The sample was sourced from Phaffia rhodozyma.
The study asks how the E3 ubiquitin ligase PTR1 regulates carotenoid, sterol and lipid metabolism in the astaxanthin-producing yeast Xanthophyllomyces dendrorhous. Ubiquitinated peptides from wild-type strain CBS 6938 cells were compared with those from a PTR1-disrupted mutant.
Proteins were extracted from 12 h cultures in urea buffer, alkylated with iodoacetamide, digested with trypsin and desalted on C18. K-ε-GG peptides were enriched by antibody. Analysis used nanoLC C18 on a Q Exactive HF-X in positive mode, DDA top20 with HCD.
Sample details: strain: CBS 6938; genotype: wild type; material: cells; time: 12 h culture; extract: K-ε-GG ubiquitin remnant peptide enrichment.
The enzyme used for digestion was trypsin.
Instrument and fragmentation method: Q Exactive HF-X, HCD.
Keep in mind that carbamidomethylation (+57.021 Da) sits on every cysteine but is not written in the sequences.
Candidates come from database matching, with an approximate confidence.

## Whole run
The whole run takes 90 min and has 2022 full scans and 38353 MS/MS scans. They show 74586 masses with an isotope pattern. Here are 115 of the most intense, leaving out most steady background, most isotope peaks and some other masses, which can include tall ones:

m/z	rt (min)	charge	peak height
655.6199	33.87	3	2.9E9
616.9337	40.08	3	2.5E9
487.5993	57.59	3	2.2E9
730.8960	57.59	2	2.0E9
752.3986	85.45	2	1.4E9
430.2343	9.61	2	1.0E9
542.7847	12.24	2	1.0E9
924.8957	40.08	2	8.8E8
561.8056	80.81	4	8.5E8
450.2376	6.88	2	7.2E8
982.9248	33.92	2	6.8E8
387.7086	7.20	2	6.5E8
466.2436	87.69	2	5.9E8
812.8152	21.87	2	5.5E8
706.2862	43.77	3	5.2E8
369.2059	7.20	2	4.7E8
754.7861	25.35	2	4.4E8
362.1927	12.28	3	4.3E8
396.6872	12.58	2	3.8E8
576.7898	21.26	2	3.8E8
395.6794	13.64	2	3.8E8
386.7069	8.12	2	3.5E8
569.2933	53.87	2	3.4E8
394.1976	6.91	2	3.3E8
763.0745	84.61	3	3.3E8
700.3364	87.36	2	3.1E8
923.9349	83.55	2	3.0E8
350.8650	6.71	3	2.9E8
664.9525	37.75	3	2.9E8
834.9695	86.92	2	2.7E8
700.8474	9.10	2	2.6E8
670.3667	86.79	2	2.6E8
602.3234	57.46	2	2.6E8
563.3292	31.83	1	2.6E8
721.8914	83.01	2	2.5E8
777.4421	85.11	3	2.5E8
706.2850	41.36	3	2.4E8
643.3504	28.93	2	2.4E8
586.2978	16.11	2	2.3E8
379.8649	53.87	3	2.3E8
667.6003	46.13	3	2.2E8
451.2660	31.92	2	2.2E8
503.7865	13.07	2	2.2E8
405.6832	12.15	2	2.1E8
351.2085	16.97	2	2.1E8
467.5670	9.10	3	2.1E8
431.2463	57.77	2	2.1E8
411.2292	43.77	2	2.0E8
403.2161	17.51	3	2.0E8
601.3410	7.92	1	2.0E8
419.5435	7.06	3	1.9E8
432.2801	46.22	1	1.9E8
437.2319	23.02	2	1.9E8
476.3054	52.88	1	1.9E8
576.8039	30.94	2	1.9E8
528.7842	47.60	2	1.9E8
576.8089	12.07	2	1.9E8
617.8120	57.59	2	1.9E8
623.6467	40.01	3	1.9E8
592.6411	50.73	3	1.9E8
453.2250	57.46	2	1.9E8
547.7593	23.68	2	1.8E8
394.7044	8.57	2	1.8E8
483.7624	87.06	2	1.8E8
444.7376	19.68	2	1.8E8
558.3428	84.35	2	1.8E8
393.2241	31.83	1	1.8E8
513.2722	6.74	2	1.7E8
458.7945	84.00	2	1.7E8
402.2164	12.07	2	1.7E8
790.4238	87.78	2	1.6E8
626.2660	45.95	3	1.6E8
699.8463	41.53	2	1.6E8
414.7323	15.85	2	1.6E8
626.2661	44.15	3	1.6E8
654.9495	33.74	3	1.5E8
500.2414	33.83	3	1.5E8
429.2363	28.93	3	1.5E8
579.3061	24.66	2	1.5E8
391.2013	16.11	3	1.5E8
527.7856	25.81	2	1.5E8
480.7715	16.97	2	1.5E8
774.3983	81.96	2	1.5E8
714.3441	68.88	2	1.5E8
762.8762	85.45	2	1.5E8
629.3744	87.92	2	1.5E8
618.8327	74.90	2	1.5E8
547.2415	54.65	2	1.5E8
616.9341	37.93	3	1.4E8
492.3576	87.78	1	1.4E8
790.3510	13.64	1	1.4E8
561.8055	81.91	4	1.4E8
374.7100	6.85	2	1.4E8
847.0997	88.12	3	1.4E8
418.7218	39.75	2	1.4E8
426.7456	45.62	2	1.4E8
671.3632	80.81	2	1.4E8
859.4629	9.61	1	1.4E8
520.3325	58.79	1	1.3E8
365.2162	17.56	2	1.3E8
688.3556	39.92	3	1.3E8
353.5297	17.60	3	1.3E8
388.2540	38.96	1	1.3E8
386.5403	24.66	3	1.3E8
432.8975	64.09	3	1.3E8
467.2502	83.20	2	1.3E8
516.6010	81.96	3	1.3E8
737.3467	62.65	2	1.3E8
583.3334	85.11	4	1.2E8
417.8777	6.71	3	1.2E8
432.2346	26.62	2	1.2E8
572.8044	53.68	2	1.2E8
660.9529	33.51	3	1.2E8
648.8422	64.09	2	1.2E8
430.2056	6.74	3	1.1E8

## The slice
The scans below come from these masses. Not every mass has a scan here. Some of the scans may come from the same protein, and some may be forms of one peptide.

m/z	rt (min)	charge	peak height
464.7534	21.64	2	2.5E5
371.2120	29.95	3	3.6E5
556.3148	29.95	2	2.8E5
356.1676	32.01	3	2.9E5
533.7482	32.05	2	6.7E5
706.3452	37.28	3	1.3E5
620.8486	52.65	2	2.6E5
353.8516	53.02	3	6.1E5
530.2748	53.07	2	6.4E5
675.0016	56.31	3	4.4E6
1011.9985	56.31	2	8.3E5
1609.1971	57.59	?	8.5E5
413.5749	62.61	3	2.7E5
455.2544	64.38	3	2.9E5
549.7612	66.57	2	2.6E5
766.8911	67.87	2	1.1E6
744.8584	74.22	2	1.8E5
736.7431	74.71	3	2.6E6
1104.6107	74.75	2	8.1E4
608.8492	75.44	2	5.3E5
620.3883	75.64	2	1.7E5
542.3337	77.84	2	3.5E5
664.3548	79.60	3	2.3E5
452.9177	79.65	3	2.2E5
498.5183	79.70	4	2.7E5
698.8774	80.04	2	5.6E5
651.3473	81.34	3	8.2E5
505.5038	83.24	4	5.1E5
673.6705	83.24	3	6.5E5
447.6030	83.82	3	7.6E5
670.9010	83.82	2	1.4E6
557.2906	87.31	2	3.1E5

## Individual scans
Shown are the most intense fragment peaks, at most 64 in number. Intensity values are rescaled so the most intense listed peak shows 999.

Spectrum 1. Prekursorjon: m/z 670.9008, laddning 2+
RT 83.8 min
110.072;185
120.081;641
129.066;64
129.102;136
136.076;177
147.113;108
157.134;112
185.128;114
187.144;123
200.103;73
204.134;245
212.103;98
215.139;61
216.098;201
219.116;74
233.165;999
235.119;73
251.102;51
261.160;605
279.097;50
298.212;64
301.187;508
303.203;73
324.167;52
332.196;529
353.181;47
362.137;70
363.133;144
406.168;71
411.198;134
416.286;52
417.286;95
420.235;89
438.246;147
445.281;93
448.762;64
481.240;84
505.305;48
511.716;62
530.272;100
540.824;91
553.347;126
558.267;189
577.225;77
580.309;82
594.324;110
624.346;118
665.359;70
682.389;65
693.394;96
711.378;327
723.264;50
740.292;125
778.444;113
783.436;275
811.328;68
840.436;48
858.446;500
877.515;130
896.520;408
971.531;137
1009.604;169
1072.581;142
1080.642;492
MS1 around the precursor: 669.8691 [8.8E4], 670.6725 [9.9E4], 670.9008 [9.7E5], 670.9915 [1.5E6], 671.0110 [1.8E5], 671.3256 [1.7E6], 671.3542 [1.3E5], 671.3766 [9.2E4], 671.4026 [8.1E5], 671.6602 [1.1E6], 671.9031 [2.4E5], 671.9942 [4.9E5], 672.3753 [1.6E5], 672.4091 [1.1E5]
Candidate: FIAILTEHLVGK
Confidence: very strong
Peak annotations:
110.072,imm. H
120.081,imm. F
129.102,y1-18
147.113,y1
157.134,int. IA-28
185.128,int. IA
187.144,int. LT-28
204.134,y2
215.139,int. LT
233.165,a2
261.160,b2
298.212,int. IAI
303.203,y3
332.196,b3
416.286,y4
417.286,a4
445.281,b4
448.762,y8^2+
481.240,int. LTEH
505.305,y9^2+
540.824,y10^2+
553.347,y5
665.359,y6-17
682.389,y6
783.436,y7
896.520,y8
1009.604,y9
1080.642,y10
Apparently also in the isolation window: TNM(ox)VDYAQTLFSSVHPGK (3+, m/z 670.99): b2 216.098, y3 301.187, b3 363.133, y4 438.246, b5 577.225, y6 624.346, y7 711.378, b6 740.292, b7 811.328, y8 858.446, y9 971.531, y10 1072.581

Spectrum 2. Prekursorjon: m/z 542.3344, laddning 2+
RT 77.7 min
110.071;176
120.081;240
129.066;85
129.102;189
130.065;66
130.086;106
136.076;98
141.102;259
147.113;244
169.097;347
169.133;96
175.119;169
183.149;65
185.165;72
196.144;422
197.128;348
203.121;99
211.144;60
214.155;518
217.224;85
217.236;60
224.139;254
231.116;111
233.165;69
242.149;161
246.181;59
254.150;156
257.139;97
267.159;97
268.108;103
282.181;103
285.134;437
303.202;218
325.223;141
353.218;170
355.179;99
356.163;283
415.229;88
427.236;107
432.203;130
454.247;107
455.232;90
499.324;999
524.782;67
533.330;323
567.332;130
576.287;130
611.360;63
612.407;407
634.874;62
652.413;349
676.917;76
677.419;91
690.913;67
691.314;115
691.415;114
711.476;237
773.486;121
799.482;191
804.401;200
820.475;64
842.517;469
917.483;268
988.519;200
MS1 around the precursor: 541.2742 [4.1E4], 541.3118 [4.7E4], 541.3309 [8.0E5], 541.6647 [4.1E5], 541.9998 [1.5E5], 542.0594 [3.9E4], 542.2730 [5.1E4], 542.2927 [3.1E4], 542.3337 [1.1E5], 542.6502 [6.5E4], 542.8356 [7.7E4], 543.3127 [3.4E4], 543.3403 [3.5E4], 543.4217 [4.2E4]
Candidate: QIMVIPVGVK
Confidence: very strong
Peak annotations:
129.102,y1-18
130.086,y1-17
147.113,y1
169.133,int. PV-28
183.149,int. IP-28
197.128,int. PV
203.121,int. MV-28
211.144,int. IP
214.155,a2
224.139,b2-18
231.116,int. MV
242.149,b2
246.181,y2
254.150,int. PVG
303.202,y3
353.218,int. PVGV
355.179,b3-18
356.163,b3-17
454.247,b4-18
455.232,b4-17
499.324,y5
533.330,precursor-18^2+
567.332,b5-18
612.407,y6
711.476,y7
820.475,b8-18
842.517,y8

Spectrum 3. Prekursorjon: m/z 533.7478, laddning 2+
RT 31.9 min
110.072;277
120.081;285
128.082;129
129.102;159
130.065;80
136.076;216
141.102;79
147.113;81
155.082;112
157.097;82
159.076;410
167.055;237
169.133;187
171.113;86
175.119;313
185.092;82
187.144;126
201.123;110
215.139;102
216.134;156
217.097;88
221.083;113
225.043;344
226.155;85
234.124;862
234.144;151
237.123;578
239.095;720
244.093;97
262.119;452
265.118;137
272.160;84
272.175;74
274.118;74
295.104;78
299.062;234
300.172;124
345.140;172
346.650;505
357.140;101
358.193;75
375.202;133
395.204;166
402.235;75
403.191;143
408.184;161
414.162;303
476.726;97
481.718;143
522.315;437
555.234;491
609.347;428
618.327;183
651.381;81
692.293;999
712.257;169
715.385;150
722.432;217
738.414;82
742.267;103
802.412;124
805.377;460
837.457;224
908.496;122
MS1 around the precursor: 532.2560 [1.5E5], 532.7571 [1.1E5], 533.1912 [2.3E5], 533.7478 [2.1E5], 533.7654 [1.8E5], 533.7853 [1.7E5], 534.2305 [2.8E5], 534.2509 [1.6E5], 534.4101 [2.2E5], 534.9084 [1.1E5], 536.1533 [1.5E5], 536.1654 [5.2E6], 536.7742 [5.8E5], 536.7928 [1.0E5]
Candidate: NFIHCGYR
Confidence: very strong
Peak annotations:
110.072,imm. H
120.081,imm. F
136.076,imm. Y
175.119,y1
234.124,a2
262.119,b2
346.650,y5^2+
375.202,b3
395.204,y3
403.191,y6^2+
476.726,y7^2+
555.234,y4
692.293,y5
805.377,y6
Apparently also in the isolation window: TGADLSPHLR (2+, m/z 533.79): b2 159.076, b4 345.140, y4 522.315, y5 609.347, y6 722.432, y7 837.457, y8 908.496

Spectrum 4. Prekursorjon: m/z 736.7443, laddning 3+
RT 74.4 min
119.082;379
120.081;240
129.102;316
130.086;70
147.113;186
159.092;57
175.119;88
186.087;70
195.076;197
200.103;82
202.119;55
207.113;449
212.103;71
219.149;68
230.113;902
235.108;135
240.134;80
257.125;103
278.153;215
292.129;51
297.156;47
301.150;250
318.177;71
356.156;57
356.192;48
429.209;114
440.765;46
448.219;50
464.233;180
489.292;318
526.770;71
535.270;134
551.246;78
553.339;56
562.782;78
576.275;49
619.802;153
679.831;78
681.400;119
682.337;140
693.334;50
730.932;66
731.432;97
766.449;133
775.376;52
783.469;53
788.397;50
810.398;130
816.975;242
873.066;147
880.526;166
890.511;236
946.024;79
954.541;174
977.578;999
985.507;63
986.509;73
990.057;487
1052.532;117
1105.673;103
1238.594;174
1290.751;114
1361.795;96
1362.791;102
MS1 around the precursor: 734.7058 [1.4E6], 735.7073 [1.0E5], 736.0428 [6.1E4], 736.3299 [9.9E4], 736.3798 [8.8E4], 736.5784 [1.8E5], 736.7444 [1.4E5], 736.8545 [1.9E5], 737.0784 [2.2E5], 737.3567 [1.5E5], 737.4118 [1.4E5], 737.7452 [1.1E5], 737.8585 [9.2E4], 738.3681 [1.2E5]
Candidate: TQAQFTAVAGQKPPGPVEIIR
Confidence: very strong
Peak annotations:
120.081,imm. F
175.119,y1
186.087,int. GQ
200.103,int. QA
202.119,a2
212.103,b2-18
230.113,b2
257.125,int. AGQ
301.150,b3
356.192,int. VAGQ
429.209,b4
440.765,y8^2+
448.219,int. AQFT
489.292,y9^2+
553.339,y10^2+
576.275,b5
681.400,y13^2+
730.932,y14^2+
731.432,y14^2+ isotope
766.449,y15^2+
783.469,y7
816.975,y16^2+
880.526,y8
890.511,y17^2+
946.024,y18-17^2+
954.541,y18^2+
977.578,y9
990.057,y19^2+
1105.673,y10
1290.751,y12
1361.795,y13
1362.791,y13 isotope

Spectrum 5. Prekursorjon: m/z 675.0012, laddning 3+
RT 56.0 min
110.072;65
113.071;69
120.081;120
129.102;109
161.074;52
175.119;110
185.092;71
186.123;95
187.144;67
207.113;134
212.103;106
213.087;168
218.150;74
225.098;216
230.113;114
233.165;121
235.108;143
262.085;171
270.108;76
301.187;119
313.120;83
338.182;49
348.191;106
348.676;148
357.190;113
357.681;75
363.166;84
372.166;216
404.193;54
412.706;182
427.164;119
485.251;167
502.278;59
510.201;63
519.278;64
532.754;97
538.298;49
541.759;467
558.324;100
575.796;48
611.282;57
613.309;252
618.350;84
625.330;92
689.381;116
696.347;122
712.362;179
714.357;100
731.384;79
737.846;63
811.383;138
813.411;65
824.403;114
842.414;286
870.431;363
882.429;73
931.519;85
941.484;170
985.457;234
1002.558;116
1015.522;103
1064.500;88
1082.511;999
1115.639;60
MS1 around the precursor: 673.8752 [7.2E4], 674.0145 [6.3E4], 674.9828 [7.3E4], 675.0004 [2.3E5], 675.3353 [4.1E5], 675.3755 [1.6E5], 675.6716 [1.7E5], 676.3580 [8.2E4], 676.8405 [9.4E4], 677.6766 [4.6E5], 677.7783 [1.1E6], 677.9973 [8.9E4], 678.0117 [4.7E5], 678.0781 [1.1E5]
Candidate: SHFIQTQVPDGTSSTVYR
Confidence: very strong
Peak annotations:
110.072,imm. H
120.081,imm. F
175.119,y1
185.092,int. PD-28
212.103,int. QT-18
213.087,int. PD
225.098,b2
230.113,int. QT
270.108,int. PDG
338.182,y2
348.676,b6-18^2+
357.681,b6^2+
372.166,b3
412.706,b7-18^2+
485.251,b4
532.754,y10-18^2+
538.298,y4
541.759,y10^2+
613.309,b5
625.330,y5
696.347,b6-18
712.362,y6
714.357,b6
813.411,y7
824.403,b7-18
842.414,b7
870.431,y8
941.484,b8
985.457,y9
1064.500,y10-18
1082.511,y10

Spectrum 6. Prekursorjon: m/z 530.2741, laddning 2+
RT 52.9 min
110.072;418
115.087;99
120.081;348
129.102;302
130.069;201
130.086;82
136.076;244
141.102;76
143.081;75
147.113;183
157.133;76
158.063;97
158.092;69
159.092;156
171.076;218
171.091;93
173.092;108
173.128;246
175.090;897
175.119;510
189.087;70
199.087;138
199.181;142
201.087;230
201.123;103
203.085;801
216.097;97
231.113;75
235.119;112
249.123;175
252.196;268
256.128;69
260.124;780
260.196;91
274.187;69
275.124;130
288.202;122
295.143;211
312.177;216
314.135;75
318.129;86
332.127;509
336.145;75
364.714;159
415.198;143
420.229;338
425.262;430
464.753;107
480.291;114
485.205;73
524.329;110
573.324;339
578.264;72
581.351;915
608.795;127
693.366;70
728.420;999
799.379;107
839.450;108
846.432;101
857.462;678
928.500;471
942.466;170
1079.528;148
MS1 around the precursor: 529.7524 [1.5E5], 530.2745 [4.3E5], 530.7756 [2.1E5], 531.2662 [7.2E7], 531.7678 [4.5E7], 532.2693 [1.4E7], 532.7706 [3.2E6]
Candidate: MAEFGVLHR
Confidence: very strong
Peak annotations:
110.072,imm. H
120.081,imm. F
158.092,y1-17
173.092,int. AE-28
175.090,a2
175.119,y1
201.087,int. AE
203.085,b2
312.177,y2
332.127,b3
364.714,y6^2+
420.229,y7-18^2+
425.262,y3
464.753,y8^2+
524.329,y4
581.351,y5
728.420,y6
839.450,y7-18
857.462,y7
928.500,y8

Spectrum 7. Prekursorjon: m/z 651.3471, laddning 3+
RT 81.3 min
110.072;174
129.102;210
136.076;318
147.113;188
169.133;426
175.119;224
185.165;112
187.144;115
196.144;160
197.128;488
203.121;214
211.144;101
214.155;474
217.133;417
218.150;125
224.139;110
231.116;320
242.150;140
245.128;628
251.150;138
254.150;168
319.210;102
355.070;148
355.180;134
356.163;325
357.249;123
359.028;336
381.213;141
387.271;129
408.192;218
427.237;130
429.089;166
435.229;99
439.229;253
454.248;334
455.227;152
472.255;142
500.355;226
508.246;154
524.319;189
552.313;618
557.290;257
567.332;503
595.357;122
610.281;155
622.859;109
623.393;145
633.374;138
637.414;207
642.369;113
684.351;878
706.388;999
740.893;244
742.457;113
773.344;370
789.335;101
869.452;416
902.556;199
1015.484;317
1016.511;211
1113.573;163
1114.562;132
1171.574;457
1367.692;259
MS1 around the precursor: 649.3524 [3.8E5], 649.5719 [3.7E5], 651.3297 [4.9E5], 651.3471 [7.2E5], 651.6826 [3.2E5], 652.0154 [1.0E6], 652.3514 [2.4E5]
Relative to scan 2, this peptide measures about 868.37 Da heavier. Shared peaks include that scan's b2 and y1. Moved by the same mass: scan 2's y2 to 1114.562 (y8 here), y3 to 1171.574 (y9 here), y5 to 1367.692 (y11 here).
Candidate: QIMVIPVGVK(gg)YNDYAK
Confidence: very strong
Peak annotations:
129.102,y1-18
136.076,imm. Y
147.113,y1
214.155,a2
218.150,y2
224.139,b2-18
242.150,b2
254.150,int. PVG
355.180,b3-18
356.163,b3-17
381.213,y3
454.248,b4-18
455.227,b4-17
472.255,b4
508.246,y7^2+
567.332,b5-18
595.357,int. PVGVK(gg)
610.281,y5
684.351,y11^2+
740.893,y12^2+
773.344,y6
1015.484,y7
1114.562,y8
1171.574,y9
1367.692,y11

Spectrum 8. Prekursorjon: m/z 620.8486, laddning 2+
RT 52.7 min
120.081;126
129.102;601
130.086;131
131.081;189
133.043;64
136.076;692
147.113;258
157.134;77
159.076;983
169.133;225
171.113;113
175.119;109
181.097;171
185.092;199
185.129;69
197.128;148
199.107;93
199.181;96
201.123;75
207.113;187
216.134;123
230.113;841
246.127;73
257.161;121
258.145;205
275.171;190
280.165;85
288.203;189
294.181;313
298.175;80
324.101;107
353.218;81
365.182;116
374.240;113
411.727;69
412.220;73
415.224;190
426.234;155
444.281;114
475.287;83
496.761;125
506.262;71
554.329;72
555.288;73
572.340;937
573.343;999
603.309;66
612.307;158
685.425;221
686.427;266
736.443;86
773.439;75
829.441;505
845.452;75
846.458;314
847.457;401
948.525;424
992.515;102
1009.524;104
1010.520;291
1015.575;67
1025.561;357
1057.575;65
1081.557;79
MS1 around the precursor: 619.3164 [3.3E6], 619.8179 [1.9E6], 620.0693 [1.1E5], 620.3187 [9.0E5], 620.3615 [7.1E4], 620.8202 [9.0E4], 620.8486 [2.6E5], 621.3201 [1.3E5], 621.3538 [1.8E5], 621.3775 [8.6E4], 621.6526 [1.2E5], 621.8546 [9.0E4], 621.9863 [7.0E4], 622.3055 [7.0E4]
Candidate: SKPVPTLDDLR
Confidence: weak
Peak annotations:
175.119,y1
199.107,b2-17
216.134,b2
288.203,y2
353.218,b7-18^2+
415.224,y7^2+
829.441,y7
1025.561,y9
Apparently also in the isolation window: TGAYCIPTVQK (2+, m/z 619.32): y1 147.113, b2 159.076, b3 230.113, y2 275.171, y3 374.240, y4 475.287, y5 572.340, y6 685.425, y7 845.452

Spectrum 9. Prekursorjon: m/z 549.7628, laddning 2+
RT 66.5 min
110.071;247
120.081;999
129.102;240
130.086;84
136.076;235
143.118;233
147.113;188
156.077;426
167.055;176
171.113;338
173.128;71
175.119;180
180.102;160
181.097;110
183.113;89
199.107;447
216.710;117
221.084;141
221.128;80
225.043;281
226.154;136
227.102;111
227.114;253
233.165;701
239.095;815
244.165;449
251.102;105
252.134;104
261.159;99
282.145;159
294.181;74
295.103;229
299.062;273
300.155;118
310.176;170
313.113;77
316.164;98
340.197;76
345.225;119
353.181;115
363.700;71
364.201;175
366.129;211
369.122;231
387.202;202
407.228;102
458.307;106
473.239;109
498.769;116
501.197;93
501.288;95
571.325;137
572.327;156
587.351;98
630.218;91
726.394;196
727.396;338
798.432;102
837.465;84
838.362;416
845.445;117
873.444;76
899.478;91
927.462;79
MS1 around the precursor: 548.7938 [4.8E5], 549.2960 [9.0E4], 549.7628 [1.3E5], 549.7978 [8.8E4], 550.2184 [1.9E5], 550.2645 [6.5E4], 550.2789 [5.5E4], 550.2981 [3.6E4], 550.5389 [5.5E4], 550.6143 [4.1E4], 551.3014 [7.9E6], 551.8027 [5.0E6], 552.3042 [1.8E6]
Candidate: FLSYDYYK
Confidence: very strong
Peak annotations:
120.081,imm. F
129.102,y1-18
130.086,y1-17
136.076,imm. Y
147.113,y1
233.165,a2
261.159,b2
310.176,y2
366.129,int. SYD
473.239,y3
838.362,y6

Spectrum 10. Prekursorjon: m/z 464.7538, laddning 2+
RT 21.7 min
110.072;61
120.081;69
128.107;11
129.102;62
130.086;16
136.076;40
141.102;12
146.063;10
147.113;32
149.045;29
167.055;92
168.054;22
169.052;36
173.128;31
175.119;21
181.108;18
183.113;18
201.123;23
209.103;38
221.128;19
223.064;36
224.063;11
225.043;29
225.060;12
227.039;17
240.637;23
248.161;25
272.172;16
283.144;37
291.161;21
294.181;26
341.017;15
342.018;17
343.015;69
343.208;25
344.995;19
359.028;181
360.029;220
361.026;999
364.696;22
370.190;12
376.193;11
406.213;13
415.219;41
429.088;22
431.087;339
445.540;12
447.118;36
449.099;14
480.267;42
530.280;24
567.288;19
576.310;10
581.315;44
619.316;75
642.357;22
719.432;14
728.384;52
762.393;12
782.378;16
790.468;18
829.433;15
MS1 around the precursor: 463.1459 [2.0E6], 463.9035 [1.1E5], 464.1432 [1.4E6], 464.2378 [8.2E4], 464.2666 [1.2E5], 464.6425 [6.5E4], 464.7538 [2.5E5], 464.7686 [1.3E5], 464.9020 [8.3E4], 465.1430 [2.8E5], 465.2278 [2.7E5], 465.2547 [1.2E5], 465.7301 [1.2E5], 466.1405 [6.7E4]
Candidate: VTFTHAPR
Confidence: very strong
Peak annotations:
110.072,imm. H
120.081,imm. F
173.128,a2
175.119,y1
183.113,b2-18
201.123,b2
240.637,y4^2+
272.172,y2
291.161,y5^2+
343.208,y3
364.696,y6^2+
406.213,y7-18^2+
415.219,y7^2+
480.267,y4
581.315,y5
728.384,y6
829.433,y7

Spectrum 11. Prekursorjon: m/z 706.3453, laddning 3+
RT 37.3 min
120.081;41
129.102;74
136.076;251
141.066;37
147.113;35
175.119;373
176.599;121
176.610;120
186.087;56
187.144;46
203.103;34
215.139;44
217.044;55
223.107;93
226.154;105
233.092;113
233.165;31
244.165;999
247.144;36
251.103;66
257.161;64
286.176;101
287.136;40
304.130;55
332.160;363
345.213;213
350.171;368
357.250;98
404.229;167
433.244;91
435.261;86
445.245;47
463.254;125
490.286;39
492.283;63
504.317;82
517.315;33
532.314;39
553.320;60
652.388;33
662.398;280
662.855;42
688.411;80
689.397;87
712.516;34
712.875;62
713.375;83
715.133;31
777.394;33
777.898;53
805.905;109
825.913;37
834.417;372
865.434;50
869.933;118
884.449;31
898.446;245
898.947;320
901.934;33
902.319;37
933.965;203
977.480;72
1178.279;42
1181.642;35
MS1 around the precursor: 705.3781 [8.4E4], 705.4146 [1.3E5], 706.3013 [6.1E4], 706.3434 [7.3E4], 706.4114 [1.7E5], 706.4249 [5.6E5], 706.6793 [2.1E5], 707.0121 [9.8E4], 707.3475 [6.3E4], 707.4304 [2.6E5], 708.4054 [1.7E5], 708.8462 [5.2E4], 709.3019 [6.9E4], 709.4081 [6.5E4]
Candidate: YSAGAGGETSQEARPVMIHR
Confidence: very strong
Peak annotations:
136.076,imm. Y
175.119,y1
186.087,int. GAG
223.107,a2
233.092,b2-18
251.103,b2
287.136,int. SAGA
304.130,b3-18
490.286,y8^2+
712.875,y12^2+
713.375,y12^2+ isotope
777.394,y13^2+
777.898,y13^2+ isotope
805.905,y14^2+
834.417,y15^2+
869.933,y16^2+
898.446,y17^2+
898.947,y17^2+ isotope
933.965,y18^2+
977.480,y19^2+

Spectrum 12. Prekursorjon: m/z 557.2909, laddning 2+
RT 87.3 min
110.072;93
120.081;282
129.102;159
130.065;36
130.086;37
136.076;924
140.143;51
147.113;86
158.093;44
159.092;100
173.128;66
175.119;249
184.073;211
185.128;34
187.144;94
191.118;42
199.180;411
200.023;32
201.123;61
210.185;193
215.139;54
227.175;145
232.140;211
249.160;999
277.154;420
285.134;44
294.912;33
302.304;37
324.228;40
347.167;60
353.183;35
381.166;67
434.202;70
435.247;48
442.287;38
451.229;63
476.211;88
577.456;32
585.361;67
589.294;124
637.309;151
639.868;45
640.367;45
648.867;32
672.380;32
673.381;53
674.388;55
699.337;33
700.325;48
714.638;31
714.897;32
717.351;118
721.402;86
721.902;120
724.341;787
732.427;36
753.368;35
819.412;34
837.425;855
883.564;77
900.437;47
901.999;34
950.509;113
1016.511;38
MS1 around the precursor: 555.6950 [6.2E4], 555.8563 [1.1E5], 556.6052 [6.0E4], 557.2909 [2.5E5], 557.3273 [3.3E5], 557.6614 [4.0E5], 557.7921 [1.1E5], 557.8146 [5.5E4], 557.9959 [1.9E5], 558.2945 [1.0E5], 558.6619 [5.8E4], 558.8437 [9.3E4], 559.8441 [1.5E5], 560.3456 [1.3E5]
Candidate: YLISWFER
Confidence: very strong
Peak annotations:
120.081,imm. F
136.076,imm. Y
158.093,y1-17
159.092,imm. W
173.128,int. IS-28
175.119,y1
199.180,int. LI-28
201.123,int. IS
227.175,int. LI
249.160,a2
277.154,b2
434.202,y3-17
451.229,y3
637.309,y4
724.341,y5
819.412,y6-18
837.425,y6
950.509,y7

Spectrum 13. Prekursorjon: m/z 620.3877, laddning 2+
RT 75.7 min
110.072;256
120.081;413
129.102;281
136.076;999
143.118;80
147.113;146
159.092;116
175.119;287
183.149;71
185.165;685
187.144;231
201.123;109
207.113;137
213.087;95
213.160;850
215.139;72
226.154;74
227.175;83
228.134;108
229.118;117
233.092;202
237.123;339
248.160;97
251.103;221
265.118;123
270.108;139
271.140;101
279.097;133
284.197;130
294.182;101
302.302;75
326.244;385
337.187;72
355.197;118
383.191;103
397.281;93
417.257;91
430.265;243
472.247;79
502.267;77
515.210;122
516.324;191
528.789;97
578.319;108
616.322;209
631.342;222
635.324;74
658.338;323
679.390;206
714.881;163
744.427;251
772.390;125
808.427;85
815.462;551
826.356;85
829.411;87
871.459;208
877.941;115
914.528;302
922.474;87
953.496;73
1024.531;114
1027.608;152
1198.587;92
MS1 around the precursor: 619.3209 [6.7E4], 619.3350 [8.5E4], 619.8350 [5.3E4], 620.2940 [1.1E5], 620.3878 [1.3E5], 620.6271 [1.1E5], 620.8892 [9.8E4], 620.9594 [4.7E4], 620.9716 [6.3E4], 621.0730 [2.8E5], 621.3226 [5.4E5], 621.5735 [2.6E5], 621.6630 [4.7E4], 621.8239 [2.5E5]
Candidate: VLLVAISNPSVK
Confidence: very strong
Peak annotations:
129.102,y1-18
147.113,y1
185.165,a2
213.160,b2
284.197,int. LVA
326.244,b3
397.281,int. LLVA
430.265,y4
631.342,y6
744.427,y7
815.462,y8
914.528,y9
1027.608,y10

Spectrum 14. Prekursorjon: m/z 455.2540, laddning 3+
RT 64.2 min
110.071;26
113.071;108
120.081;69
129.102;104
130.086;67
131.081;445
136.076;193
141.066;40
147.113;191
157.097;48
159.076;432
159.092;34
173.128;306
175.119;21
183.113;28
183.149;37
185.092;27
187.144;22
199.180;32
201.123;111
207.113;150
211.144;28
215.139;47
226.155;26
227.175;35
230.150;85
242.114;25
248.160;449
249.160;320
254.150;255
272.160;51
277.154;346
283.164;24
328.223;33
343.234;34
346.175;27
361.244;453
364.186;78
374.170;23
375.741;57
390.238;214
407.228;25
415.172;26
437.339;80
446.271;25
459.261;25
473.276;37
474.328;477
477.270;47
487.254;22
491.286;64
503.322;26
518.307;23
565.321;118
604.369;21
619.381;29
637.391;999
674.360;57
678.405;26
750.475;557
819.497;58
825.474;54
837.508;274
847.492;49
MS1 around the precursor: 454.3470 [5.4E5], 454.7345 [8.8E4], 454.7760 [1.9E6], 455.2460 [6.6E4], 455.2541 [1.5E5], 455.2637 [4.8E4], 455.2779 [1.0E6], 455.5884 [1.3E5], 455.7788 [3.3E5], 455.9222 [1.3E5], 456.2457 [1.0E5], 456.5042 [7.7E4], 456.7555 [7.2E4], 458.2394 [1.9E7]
Candidate: SPGSPIFLPHGVR
Confidence: moderate
Peak annotations:
110.071,imm. H
120.081,imm. F
157.097,a2
175.119,y1
185.092,b2
242.114,b3
283.164,y5^2+
518.307,y9^2+
565.321,y5
678.405,y6
825.474,y7

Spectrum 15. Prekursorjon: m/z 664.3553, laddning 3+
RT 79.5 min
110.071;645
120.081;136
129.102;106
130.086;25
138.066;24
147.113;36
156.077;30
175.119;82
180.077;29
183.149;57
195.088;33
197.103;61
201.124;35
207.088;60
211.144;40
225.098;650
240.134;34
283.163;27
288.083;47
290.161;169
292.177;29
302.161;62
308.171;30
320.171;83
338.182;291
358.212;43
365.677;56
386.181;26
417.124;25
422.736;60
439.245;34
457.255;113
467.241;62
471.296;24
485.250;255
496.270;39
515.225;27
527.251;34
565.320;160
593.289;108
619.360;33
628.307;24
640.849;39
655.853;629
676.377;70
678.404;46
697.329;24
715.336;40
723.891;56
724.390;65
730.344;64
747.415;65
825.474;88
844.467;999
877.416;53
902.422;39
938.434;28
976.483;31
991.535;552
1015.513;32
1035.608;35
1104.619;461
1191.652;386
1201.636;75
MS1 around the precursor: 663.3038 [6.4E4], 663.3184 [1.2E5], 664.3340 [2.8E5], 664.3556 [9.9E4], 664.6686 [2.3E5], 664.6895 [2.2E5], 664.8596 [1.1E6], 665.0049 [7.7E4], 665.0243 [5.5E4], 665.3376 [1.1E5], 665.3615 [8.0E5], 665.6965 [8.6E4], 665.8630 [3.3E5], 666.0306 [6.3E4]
Candidate: TFHELSPGSPIFLPHGVR
Confidence: very strong
Peak annotations:
110.071,imm. H
120.081,imm. F
175.119,y1
283.163,y5^2+
358.212,int. PIF
386.181,b3
471.296,int. PIFL
515.225,b4
527.251,b10^2+
565.320,y5
628.307,b5
678.404,y6
697.329,b6-18
715.336,b6
825.474,y7
938.434,b9-18
1035.608,y9

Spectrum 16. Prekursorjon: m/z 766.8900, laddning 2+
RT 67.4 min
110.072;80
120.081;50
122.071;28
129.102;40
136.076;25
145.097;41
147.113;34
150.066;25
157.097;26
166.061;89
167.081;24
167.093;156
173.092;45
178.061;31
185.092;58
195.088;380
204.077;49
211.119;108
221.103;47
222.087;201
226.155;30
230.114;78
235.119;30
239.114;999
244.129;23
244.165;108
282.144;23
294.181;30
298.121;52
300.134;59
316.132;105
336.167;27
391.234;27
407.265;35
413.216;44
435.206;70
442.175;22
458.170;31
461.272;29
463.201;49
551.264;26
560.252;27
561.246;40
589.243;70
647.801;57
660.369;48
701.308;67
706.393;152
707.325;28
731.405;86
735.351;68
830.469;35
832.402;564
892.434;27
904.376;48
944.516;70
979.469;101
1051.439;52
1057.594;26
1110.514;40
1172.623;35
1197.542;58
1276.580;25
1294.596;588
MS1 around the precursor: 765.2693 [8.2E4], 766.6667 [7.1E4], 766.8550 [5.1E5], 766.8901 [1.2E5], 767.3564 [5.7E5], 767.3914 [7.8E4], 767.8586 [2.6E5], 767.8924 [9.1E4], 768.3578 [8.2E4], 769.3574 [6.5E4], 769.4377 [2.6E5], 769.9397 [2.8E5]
Candidate: TAGMDINVAAQNLSK
Confidence: strong
Peak annotations:
129.102,y1-18
145.097,a2
147.113,y1
173.092,b2
230.114,b3
458.170,b5-18
461.272,y4
660.369,y6
731.405,y7
830.469,y8
944.516,y9
1057.594,y10
1172.623,y11

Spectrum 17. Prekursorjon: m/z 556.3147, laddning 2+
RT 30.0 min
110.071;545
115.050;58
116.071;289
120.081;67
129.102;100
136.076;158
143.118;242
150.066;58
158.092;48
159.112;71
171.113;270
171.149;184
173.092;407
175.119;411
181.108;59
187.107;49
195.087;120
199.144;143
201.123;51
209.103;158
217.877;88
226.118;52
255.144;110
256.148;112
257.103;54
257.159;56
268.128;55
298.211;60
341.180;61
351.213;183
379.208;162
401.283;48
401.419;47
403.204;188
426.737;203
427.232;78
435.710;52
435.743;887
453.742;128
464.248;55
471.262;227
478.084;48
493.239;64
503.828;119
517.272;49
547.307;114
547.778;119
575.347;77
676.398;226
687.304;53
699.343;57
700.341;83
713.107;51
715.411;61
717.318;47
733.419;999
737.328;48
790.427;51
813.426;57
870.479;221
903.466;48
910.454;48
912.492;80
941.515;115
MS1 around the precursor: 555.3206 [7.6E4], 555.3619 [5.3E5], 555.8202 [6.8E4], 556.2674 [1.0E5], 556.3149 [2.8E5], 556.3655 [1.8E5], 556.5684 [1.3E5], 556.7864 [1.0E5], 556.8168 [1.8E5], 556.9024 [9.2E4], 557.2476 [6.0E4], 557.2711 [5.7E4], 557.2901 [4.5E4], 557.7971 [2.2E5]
Candidate: GLAHGTSSIIR
Confidence: very strong
Peak annotations:
110.071,imm. H
143.118,a2
158.092,y1-17
171.113,b2
175.119,y1
181.108,int. AH-28
195.087,int. HG
201.123,int. SI
209.103,int. AH
351.213,a4
379.208,b4
401.283,y3
426.737,y8-18^2+
427.232,y8-17^2+
435.743,y8^2+
471.262,y9^2+
547.307,precursor-18^2+
575.347,y5
676.398,y6
715.411,y7-18
733.419,y7
870.479,y8
941.515,y9

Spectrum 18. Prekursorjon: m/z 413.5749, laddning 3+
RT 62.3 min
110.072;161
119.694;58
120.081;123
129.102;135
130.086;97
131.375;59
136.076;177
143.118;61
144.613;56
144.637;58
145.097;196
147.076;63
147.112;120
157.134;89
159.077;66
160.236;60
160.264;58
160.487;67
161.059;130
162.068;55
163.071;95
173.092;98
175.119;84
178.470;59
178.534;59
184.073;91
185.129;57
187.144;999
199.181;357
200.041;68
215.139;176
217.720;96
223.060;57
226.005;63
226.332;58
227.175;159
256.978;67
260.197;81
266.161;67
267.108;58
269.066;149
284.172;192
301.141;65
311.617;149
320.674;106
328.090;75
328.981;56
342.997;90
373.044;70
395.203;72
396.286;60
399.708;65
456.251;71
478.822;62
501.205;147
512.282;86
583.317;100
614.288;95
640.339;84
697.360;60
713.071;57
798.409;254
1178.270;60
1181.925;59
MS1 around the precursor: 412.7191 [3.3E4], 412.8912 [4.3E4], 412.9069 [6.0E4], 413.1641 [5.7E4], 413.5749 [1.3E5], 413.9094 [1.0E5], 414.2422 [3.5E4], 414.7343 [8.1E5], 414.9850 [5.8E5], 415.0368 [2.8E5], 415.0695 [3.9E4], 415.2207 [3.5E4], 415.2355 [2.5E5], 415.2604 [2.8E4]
Candidate: TILLTNALDHK
Confidence: very strong
Peak annotations:
110.072,imm. H
129.102,y1-18
130.086,y1-17
147.112,y1
187.144,a2
215.139,b2
266.161,y2-18
284.172,y2
399.708,y7^2+
456.251,y8^2+
512.282,y4
583.317,y5
697.360,y6
798.409,y7

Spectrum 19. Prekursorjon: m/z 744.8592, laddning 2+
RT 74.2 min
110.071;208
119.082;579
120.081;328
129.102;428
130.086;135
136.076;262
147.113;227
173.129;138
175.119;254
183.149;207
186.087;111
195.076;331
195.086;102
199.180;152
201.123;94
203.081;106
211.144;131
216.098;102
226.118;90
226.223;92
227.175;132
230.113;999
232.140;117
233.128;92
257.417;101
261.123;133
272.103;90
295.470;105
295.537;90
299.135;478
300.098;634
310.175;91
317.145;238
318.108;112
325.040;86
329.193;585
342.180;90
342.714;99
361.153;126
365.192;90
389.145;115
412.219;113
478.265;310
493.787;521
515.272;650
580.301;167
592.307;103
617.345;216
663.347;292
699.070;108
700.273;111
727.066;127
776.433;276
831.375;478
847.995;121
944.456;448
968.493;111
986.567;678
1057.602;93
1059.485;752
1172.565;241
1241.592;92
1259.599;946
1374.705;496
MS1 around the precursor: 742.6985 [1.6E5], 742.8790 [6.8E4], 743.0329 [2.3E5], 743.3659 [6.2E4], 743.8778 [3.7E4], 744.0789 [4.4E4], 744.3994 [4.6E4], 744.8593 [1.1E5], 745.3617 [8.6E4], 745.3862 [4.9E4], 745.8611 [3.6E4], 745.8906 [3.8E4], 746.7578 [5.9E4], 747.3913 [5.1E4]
Candidate: TQSIDLSNDWPGR
Confidence: very strong
Peak annotations:
175.119,y1
230.113,b2
232.140,y2
299.135,b3-18
317.145,b3
329.193,y3
412.219,b4-18
515.272,y4
831.375,y7
944.456,y8
1059.485,y9
1172.565,y10
1241.592,y11-18
1259.599,y11

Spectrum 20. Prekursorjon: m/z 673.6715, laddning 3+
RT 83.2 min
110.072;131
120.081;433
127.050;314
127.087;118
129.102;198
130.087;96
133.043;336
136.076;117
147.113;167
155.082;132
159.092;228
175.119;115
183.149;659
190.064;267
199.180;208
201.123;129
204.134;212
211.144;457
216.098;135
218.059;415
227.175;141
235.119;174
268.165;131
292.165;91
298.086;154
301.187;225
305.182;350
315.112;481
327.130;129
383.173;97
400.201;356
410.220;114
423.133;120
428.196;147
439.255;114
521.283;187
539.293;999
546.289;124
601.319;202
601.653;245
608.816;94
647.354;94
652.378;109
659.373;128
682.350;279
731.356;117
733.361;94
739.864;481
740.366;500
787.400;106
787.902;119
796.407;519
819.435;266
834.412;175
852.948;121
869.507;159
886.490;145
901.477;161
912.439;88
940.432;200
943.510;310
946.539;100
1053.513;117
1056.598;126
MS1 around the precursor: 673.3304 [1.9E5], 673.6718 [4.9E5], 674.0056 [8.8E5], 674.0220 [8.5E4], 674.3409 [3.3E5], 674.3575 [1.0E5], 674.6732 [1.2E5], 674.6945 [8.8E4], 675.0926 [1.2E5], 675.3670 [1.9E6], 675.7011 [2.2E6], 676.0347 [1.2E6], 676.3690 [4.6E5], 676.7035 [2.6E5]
Candidate: CGPLIDFCLGPHIPHTGK
Confidence: very strong
Peak annotations:
110.072,imm. H
120.081,imm. F
127.087,int. GP-28
129.102,y1-18
130.087,y1-17
133.043,a1
147.113,y1
155.082,int. GP
183.149,int. PL-28
190.064,a2
199.180,int. LI-28
204.134,y2
211.144,int. PL
218.059,b2
227.175,int. LI
235.119,int. PH
268.165,int. GPL
305.182,y3
315.112,b3
400.201,a4
423.133,int. DFC
428.196,b4
439.255,int. PLID
521.283,y5-18
539.293,y5
601.319,y16^3+
601.653,y16^3+ isotope
608.816,y11^2+
652.378,y6
682.350,y12^2+
731.356,y13-17^2+
739.864,y13^2+
740.366,y13^2+ isotope
787.400,y14-18^2+
787.902,y14-18^2+ isotope
796.407,y14^2+
852.948,y15^2+
886.490,y8
901.477,y16^2+
943.510,y9
1056.598,y10

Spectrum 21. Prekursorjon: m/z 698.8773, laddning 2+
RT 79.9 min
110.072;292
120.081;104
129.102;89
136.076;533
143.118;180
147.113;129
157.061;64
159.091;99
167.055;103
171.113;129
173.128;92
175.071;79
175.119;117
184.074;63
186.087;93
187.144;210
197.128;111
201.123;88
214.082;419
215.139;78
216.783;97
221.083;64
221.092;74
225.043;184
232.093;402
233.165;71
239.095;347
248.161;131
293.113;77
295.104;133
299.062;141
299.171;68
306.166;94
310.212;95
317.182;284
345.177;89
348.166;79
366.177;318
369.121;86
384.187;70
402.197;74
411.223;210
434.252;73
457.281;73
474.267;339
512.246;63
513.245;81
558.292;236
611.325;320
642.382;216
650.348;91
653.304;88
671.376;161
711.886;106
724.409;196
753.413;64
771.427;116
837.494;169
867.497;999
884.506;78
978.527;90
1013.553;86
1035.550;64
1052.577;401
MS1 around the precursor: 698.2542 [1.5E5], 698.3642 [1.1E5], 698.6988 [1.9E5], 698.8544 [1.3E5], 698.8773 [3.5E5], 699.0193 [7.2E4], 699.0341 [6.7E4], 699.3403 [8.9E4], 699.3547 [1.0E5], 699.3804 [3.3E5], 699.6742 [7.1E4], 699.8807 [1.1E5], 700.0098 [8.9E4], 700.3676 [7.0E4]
Candidate: SSGLGQPVLFYTK
Confidence: very strong
Peak annotations:
120.081,imm. F
129.102,y1-18
136.076,imm. Y
143.118,int. GL-28
147.113,y1
157.061,b2-18
171.113,int. GL
175.071,b2
186.087,int. GQ
197.128,int. PV
214.082,b3-18
232.093,b3
248.161,y2
299.171,int. LGQ
310.212,int. PVL
317.182,a4
345.177,b4
384.187,b5-18
402.197,b5
411.223,y3
434.252,y7^2+
457.281,int. PVLF
512.246,b6-18
558.292,y4
671.376,y5
753.413,y6-17
867.497,y7
978.527,y8-17
1035.550,y9-17
1052.577,y9
Apparently also in the isolation window: DLHFSAPSSSNLLIHPTTR (3+, m/z 698.37): y1 175.119, b3 366.177, y4 474.267, b4 513.245, y5 611.325, y6 724.409, y7 837.494

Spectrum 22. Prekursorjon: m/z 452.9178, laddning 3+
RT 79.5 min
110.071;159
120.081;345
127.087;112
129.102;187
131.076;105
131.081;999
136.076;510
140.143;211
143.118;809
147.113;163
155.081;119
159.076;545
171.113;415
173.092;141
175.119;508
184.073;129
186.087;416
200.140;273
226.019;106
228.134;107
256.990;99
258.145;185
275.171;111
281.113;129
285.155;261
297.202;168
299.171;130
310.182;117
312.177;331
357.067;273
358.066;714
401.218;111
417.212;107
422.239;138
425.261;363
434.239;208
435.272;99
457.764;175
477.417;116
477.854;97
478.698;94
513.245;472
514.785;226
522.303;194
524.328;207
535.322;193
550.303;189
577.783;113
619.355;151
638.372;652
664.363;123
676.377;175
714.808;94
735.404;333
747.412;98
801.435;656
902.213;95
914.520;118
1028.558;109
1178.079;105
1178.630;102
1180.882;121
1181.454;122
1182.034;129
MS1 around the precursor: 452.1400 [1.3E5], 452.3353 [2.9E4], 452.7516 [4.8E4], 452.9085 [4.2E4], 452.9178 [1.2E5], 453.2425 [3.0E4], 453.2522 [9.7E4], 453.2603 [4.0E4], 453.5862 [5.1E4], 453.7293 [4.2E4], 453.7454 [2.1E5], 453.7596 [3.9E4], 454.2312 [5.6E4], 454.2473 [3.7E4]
Candidate: SAVANLYNVLHR
Confidence: very strong
Peak annotations:
110.071,imm. H
131.081,a2
136.076,imm. Y
159.076,b2
175.119,y1
258.145,b3
285.155,int. VAN
299.171,int. ANL
312.177,y2
401.218,y6^2+
425.261,y3
457.764,y7^2+
514.785,y8^2+
524.328,y4
550.303,y9^2+
638.372,y5
801.435,y6
914.520,y7
1028.558,y8

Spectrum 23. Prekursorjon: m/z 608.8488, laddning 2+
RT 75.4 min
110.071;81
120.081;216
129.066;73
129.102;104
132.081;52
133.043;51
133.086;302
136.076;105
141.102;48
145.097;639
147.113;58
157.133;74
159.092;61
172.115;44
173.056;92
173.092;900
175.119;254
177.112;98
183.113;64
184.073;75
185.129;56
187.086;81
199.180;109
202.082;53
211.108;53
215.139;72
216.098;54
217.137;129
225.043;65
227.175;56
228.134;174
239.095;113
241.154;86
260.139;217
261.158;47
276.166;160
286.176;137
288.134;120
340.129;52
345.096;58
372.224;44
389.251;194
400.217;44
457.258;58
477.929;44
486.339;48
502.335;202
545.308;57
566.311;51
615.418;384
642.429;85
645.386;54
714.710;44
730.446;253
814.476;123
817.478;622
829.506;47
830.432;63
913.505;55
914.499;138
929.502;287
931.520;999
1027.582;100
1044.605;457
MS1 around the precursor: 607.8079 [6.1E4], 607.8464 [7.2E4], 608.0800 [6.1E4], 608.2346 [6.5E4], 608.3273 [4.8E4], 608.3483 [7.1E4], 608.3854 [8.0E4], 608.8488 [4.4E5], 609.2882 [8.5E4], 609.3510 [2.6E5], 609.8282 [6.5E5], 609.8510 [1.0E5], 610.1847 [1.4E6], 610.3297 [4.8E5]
Candidate: TALNSDLLLTR
Confidence: very strong
Peak annotations:
145.097,a2
157.133,int. AL-28
173.092,b2
175.119,y1
184.073,int. NS-18
185.129,int. AL
199.180,int. LL-28
202.082,int. NS
215.139,int. LT
227.175,int. LL
228.134,int. LN
276.166,y2
286.176,b3
372.224,y3-17
389.251,y3
400.217,b4
457.258,y8-18^2+
502.335,y4
615.418,y5
730.446,y6
817.478,y7
913.505,y8-18
914.499,y8-17
931.520,y8
1027.582,y9-17
1044.605,y9

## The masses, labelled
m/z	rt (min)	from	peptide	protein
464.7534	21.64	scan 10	VTFTHAPR	Uncharacterized conserved protein (A0A0F7SJP6)
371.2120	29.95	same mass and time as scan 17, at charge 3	GLAHGTSSIIR	Mitochondrial tricarboxylate transporter (A0A0F7SFK5)
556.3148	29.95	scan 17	GLAHGTSSIIR	Mitochondrial tricarboxylate transporter (A0A0F7SFK5)
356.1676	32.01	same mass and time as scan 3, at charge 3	NFIHCGYR	Mitochondrial tricarboxylate transporter (A0A0F7SFK5)
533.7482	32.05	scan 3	NFIHCGYR	Mitochondrial tricarboxylate transporter (A0A0F7SFK5)
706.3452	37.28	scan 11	YSAGAGGETSQEARPVMIHR	Probable threonine--tRNA ligase, cytoplasmic (A0A0F7SQQ8)
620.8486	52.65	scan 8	SKPVPTLDDLR (uncertain)	Uncharacterized conserved protein (A0A0F7SJP6), if the peptide is right
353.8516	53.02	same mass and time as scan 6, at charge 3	MAEFGVLHR	Probable threonine--tRNA ligase, cytoplasmic (A0A0F7SQQ8)
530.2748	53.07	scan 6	MAEFGVLHR	Probable threonine--tRNA ligase, cytoplasmic (A0A0F7SQQ8)
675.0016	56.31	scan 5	SHFIQTQVPDGTSSTVYR	Probable threonine--tRNA ligase, cytoplasmic (A0A0F7SQQ8)
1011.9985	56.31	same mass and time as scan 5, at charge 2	SHFIQTQVPDGTSSTVYR	Probable threonine--tRNA ligase, cytoplasmic (A0A0F7SQQ8)
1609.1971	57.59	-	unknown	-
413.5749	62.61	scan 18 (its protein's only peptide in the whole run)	TILLTNALDHK	MED17 (rests on one peptide)
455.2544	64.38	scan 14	SPGSPIFLPHGVR (uncertain)	Probable threonine--tRNA ligase, cytoplasmic (A0A0F7SQQ8), if the peptide is right
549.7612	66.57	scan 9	FLSYDYYK	Mitochondrial tricarboxylate transporter (A0A0F7SFK5)
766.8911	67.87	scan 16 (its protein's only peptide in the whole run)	TAGMDINVAAQNLSK	Dcp2-domain-containing protein (A0A0F7SIH0) (rests on one peptide)
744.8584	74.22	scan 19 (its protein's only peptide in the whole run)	TQSIDLSNDWPGR	NADP-dependent flavoprotein reductase (A0A0F7ST72) (rests on one peptide)
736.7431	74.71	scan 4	TQAQFTAVAGQKPPGPVEIIR	Mitochondrial tricarboxylate transporter (A0A0F7SFK5)
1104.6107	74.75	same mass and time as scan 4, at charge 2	TQAQFTAVAGQKPPGPVEIIR	Mitochondrial tricarboxylate transporter (A0A0F7SFK5)
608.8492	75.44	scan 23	TALNSDLLLTR	RNA-binding protein SART3 (RRM superfamily) (A0A0F7SEW3)
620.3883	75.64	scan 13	VLLVAISNPSVK	RNA-binding protein SART3 (RRM superfamily) (A0A0F7SEW3)
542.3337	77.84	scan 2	QIMVIPVGVK	Probable threonine--tRNA ligase, cytoplasmic (A0A0F7SQQ8)
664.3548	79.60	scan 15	TFHELSPGSPIFLPHGVR	Probable threonine--tRNA ligase, cytoplasmic (A0A0F7SQQ8)
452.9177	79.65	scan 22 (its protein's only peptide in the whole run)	SAVANLYNVLHR	Aminotransferase (A0A0F7SGN6) (rests on one peptide)
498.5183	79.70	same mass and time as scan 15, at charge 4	TFHELSPGSPIFLPHGVR	Probable threonine--tRNA ligase, cytoplasmic (A0A0F7SQQ8)
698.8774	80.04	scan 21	SSGLGQPVLFYTK	Uncharacterized conserved protein (A0A0F7SJP6)
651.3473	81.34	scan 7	QIMVIPVGVK(gg)YNDYAK	Probable threonine--tRNA ligase, cytoplasmic (A0A0F7SQQ8)
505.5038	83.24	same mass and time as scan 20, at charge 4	CGPLIDFCLGPHIPHTGK	Probable threonine--tRNA ligase, cytoplasmic (A0A0F7SQQ8)
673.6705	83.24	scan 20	CGPLIDFCLGPHIPHTGK	Probable threonine--tRNA ligase, cytoplasmic (A0A0F7SQQ8)
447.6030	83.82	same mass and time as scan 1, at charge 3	FIAILTEHLVGK	Probable threonine--tRNA ligase, cytoplasmic (A0A0F7SQQ8)
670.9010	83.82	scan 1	FIAILTEHLVGK	Probable threonine--tRNA ligase, cytoplasmic (A0A0F7SQQ8)
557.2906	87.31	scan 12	YLISWFER	RNA-binding protein SART3 (RRM superfamily) (A0A0F7SEW3)

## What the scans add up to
- Scans 1, 2, 5, 6, 7, 11, 15 and 20: 8 peptides of Probable threonine--tRNA ligase, cytoplasmic (A0A0F7SQQ8, Phaffia rhodozyma). These scans cover residues 261-296, 359-376, 459-467, 602-621, 630-641 and 650-665 of its 756 residues. Scan 14 may belong here too.
- Scans 3, 4, 9 and 17: 4 peptides of Mitochondrial tricarboxylate transporter (A0A0F7SFK5, Phaffia rhodozyma). These scans cover residues 36-56, 86-93, 147-157 and 244-251 of its 298 residues.
- Scans 10 and 21: 2 peptides of Uncharacterized conserved protein (A0A0F7SJP6, Phaffia rhodozyma). These scans cover residues 292-304 and 401-408 of its 453 residues. Scan 8 may belong here too.
- Scans 12, 13 and 23: 3 peptides of RNA-binding protein SART3 (RRM superfamily) (A0A0F7SEW3, Phaffia rhodozyma). These scans cover residues 372-382, 439-446 and 801-812 of its 1090 residues.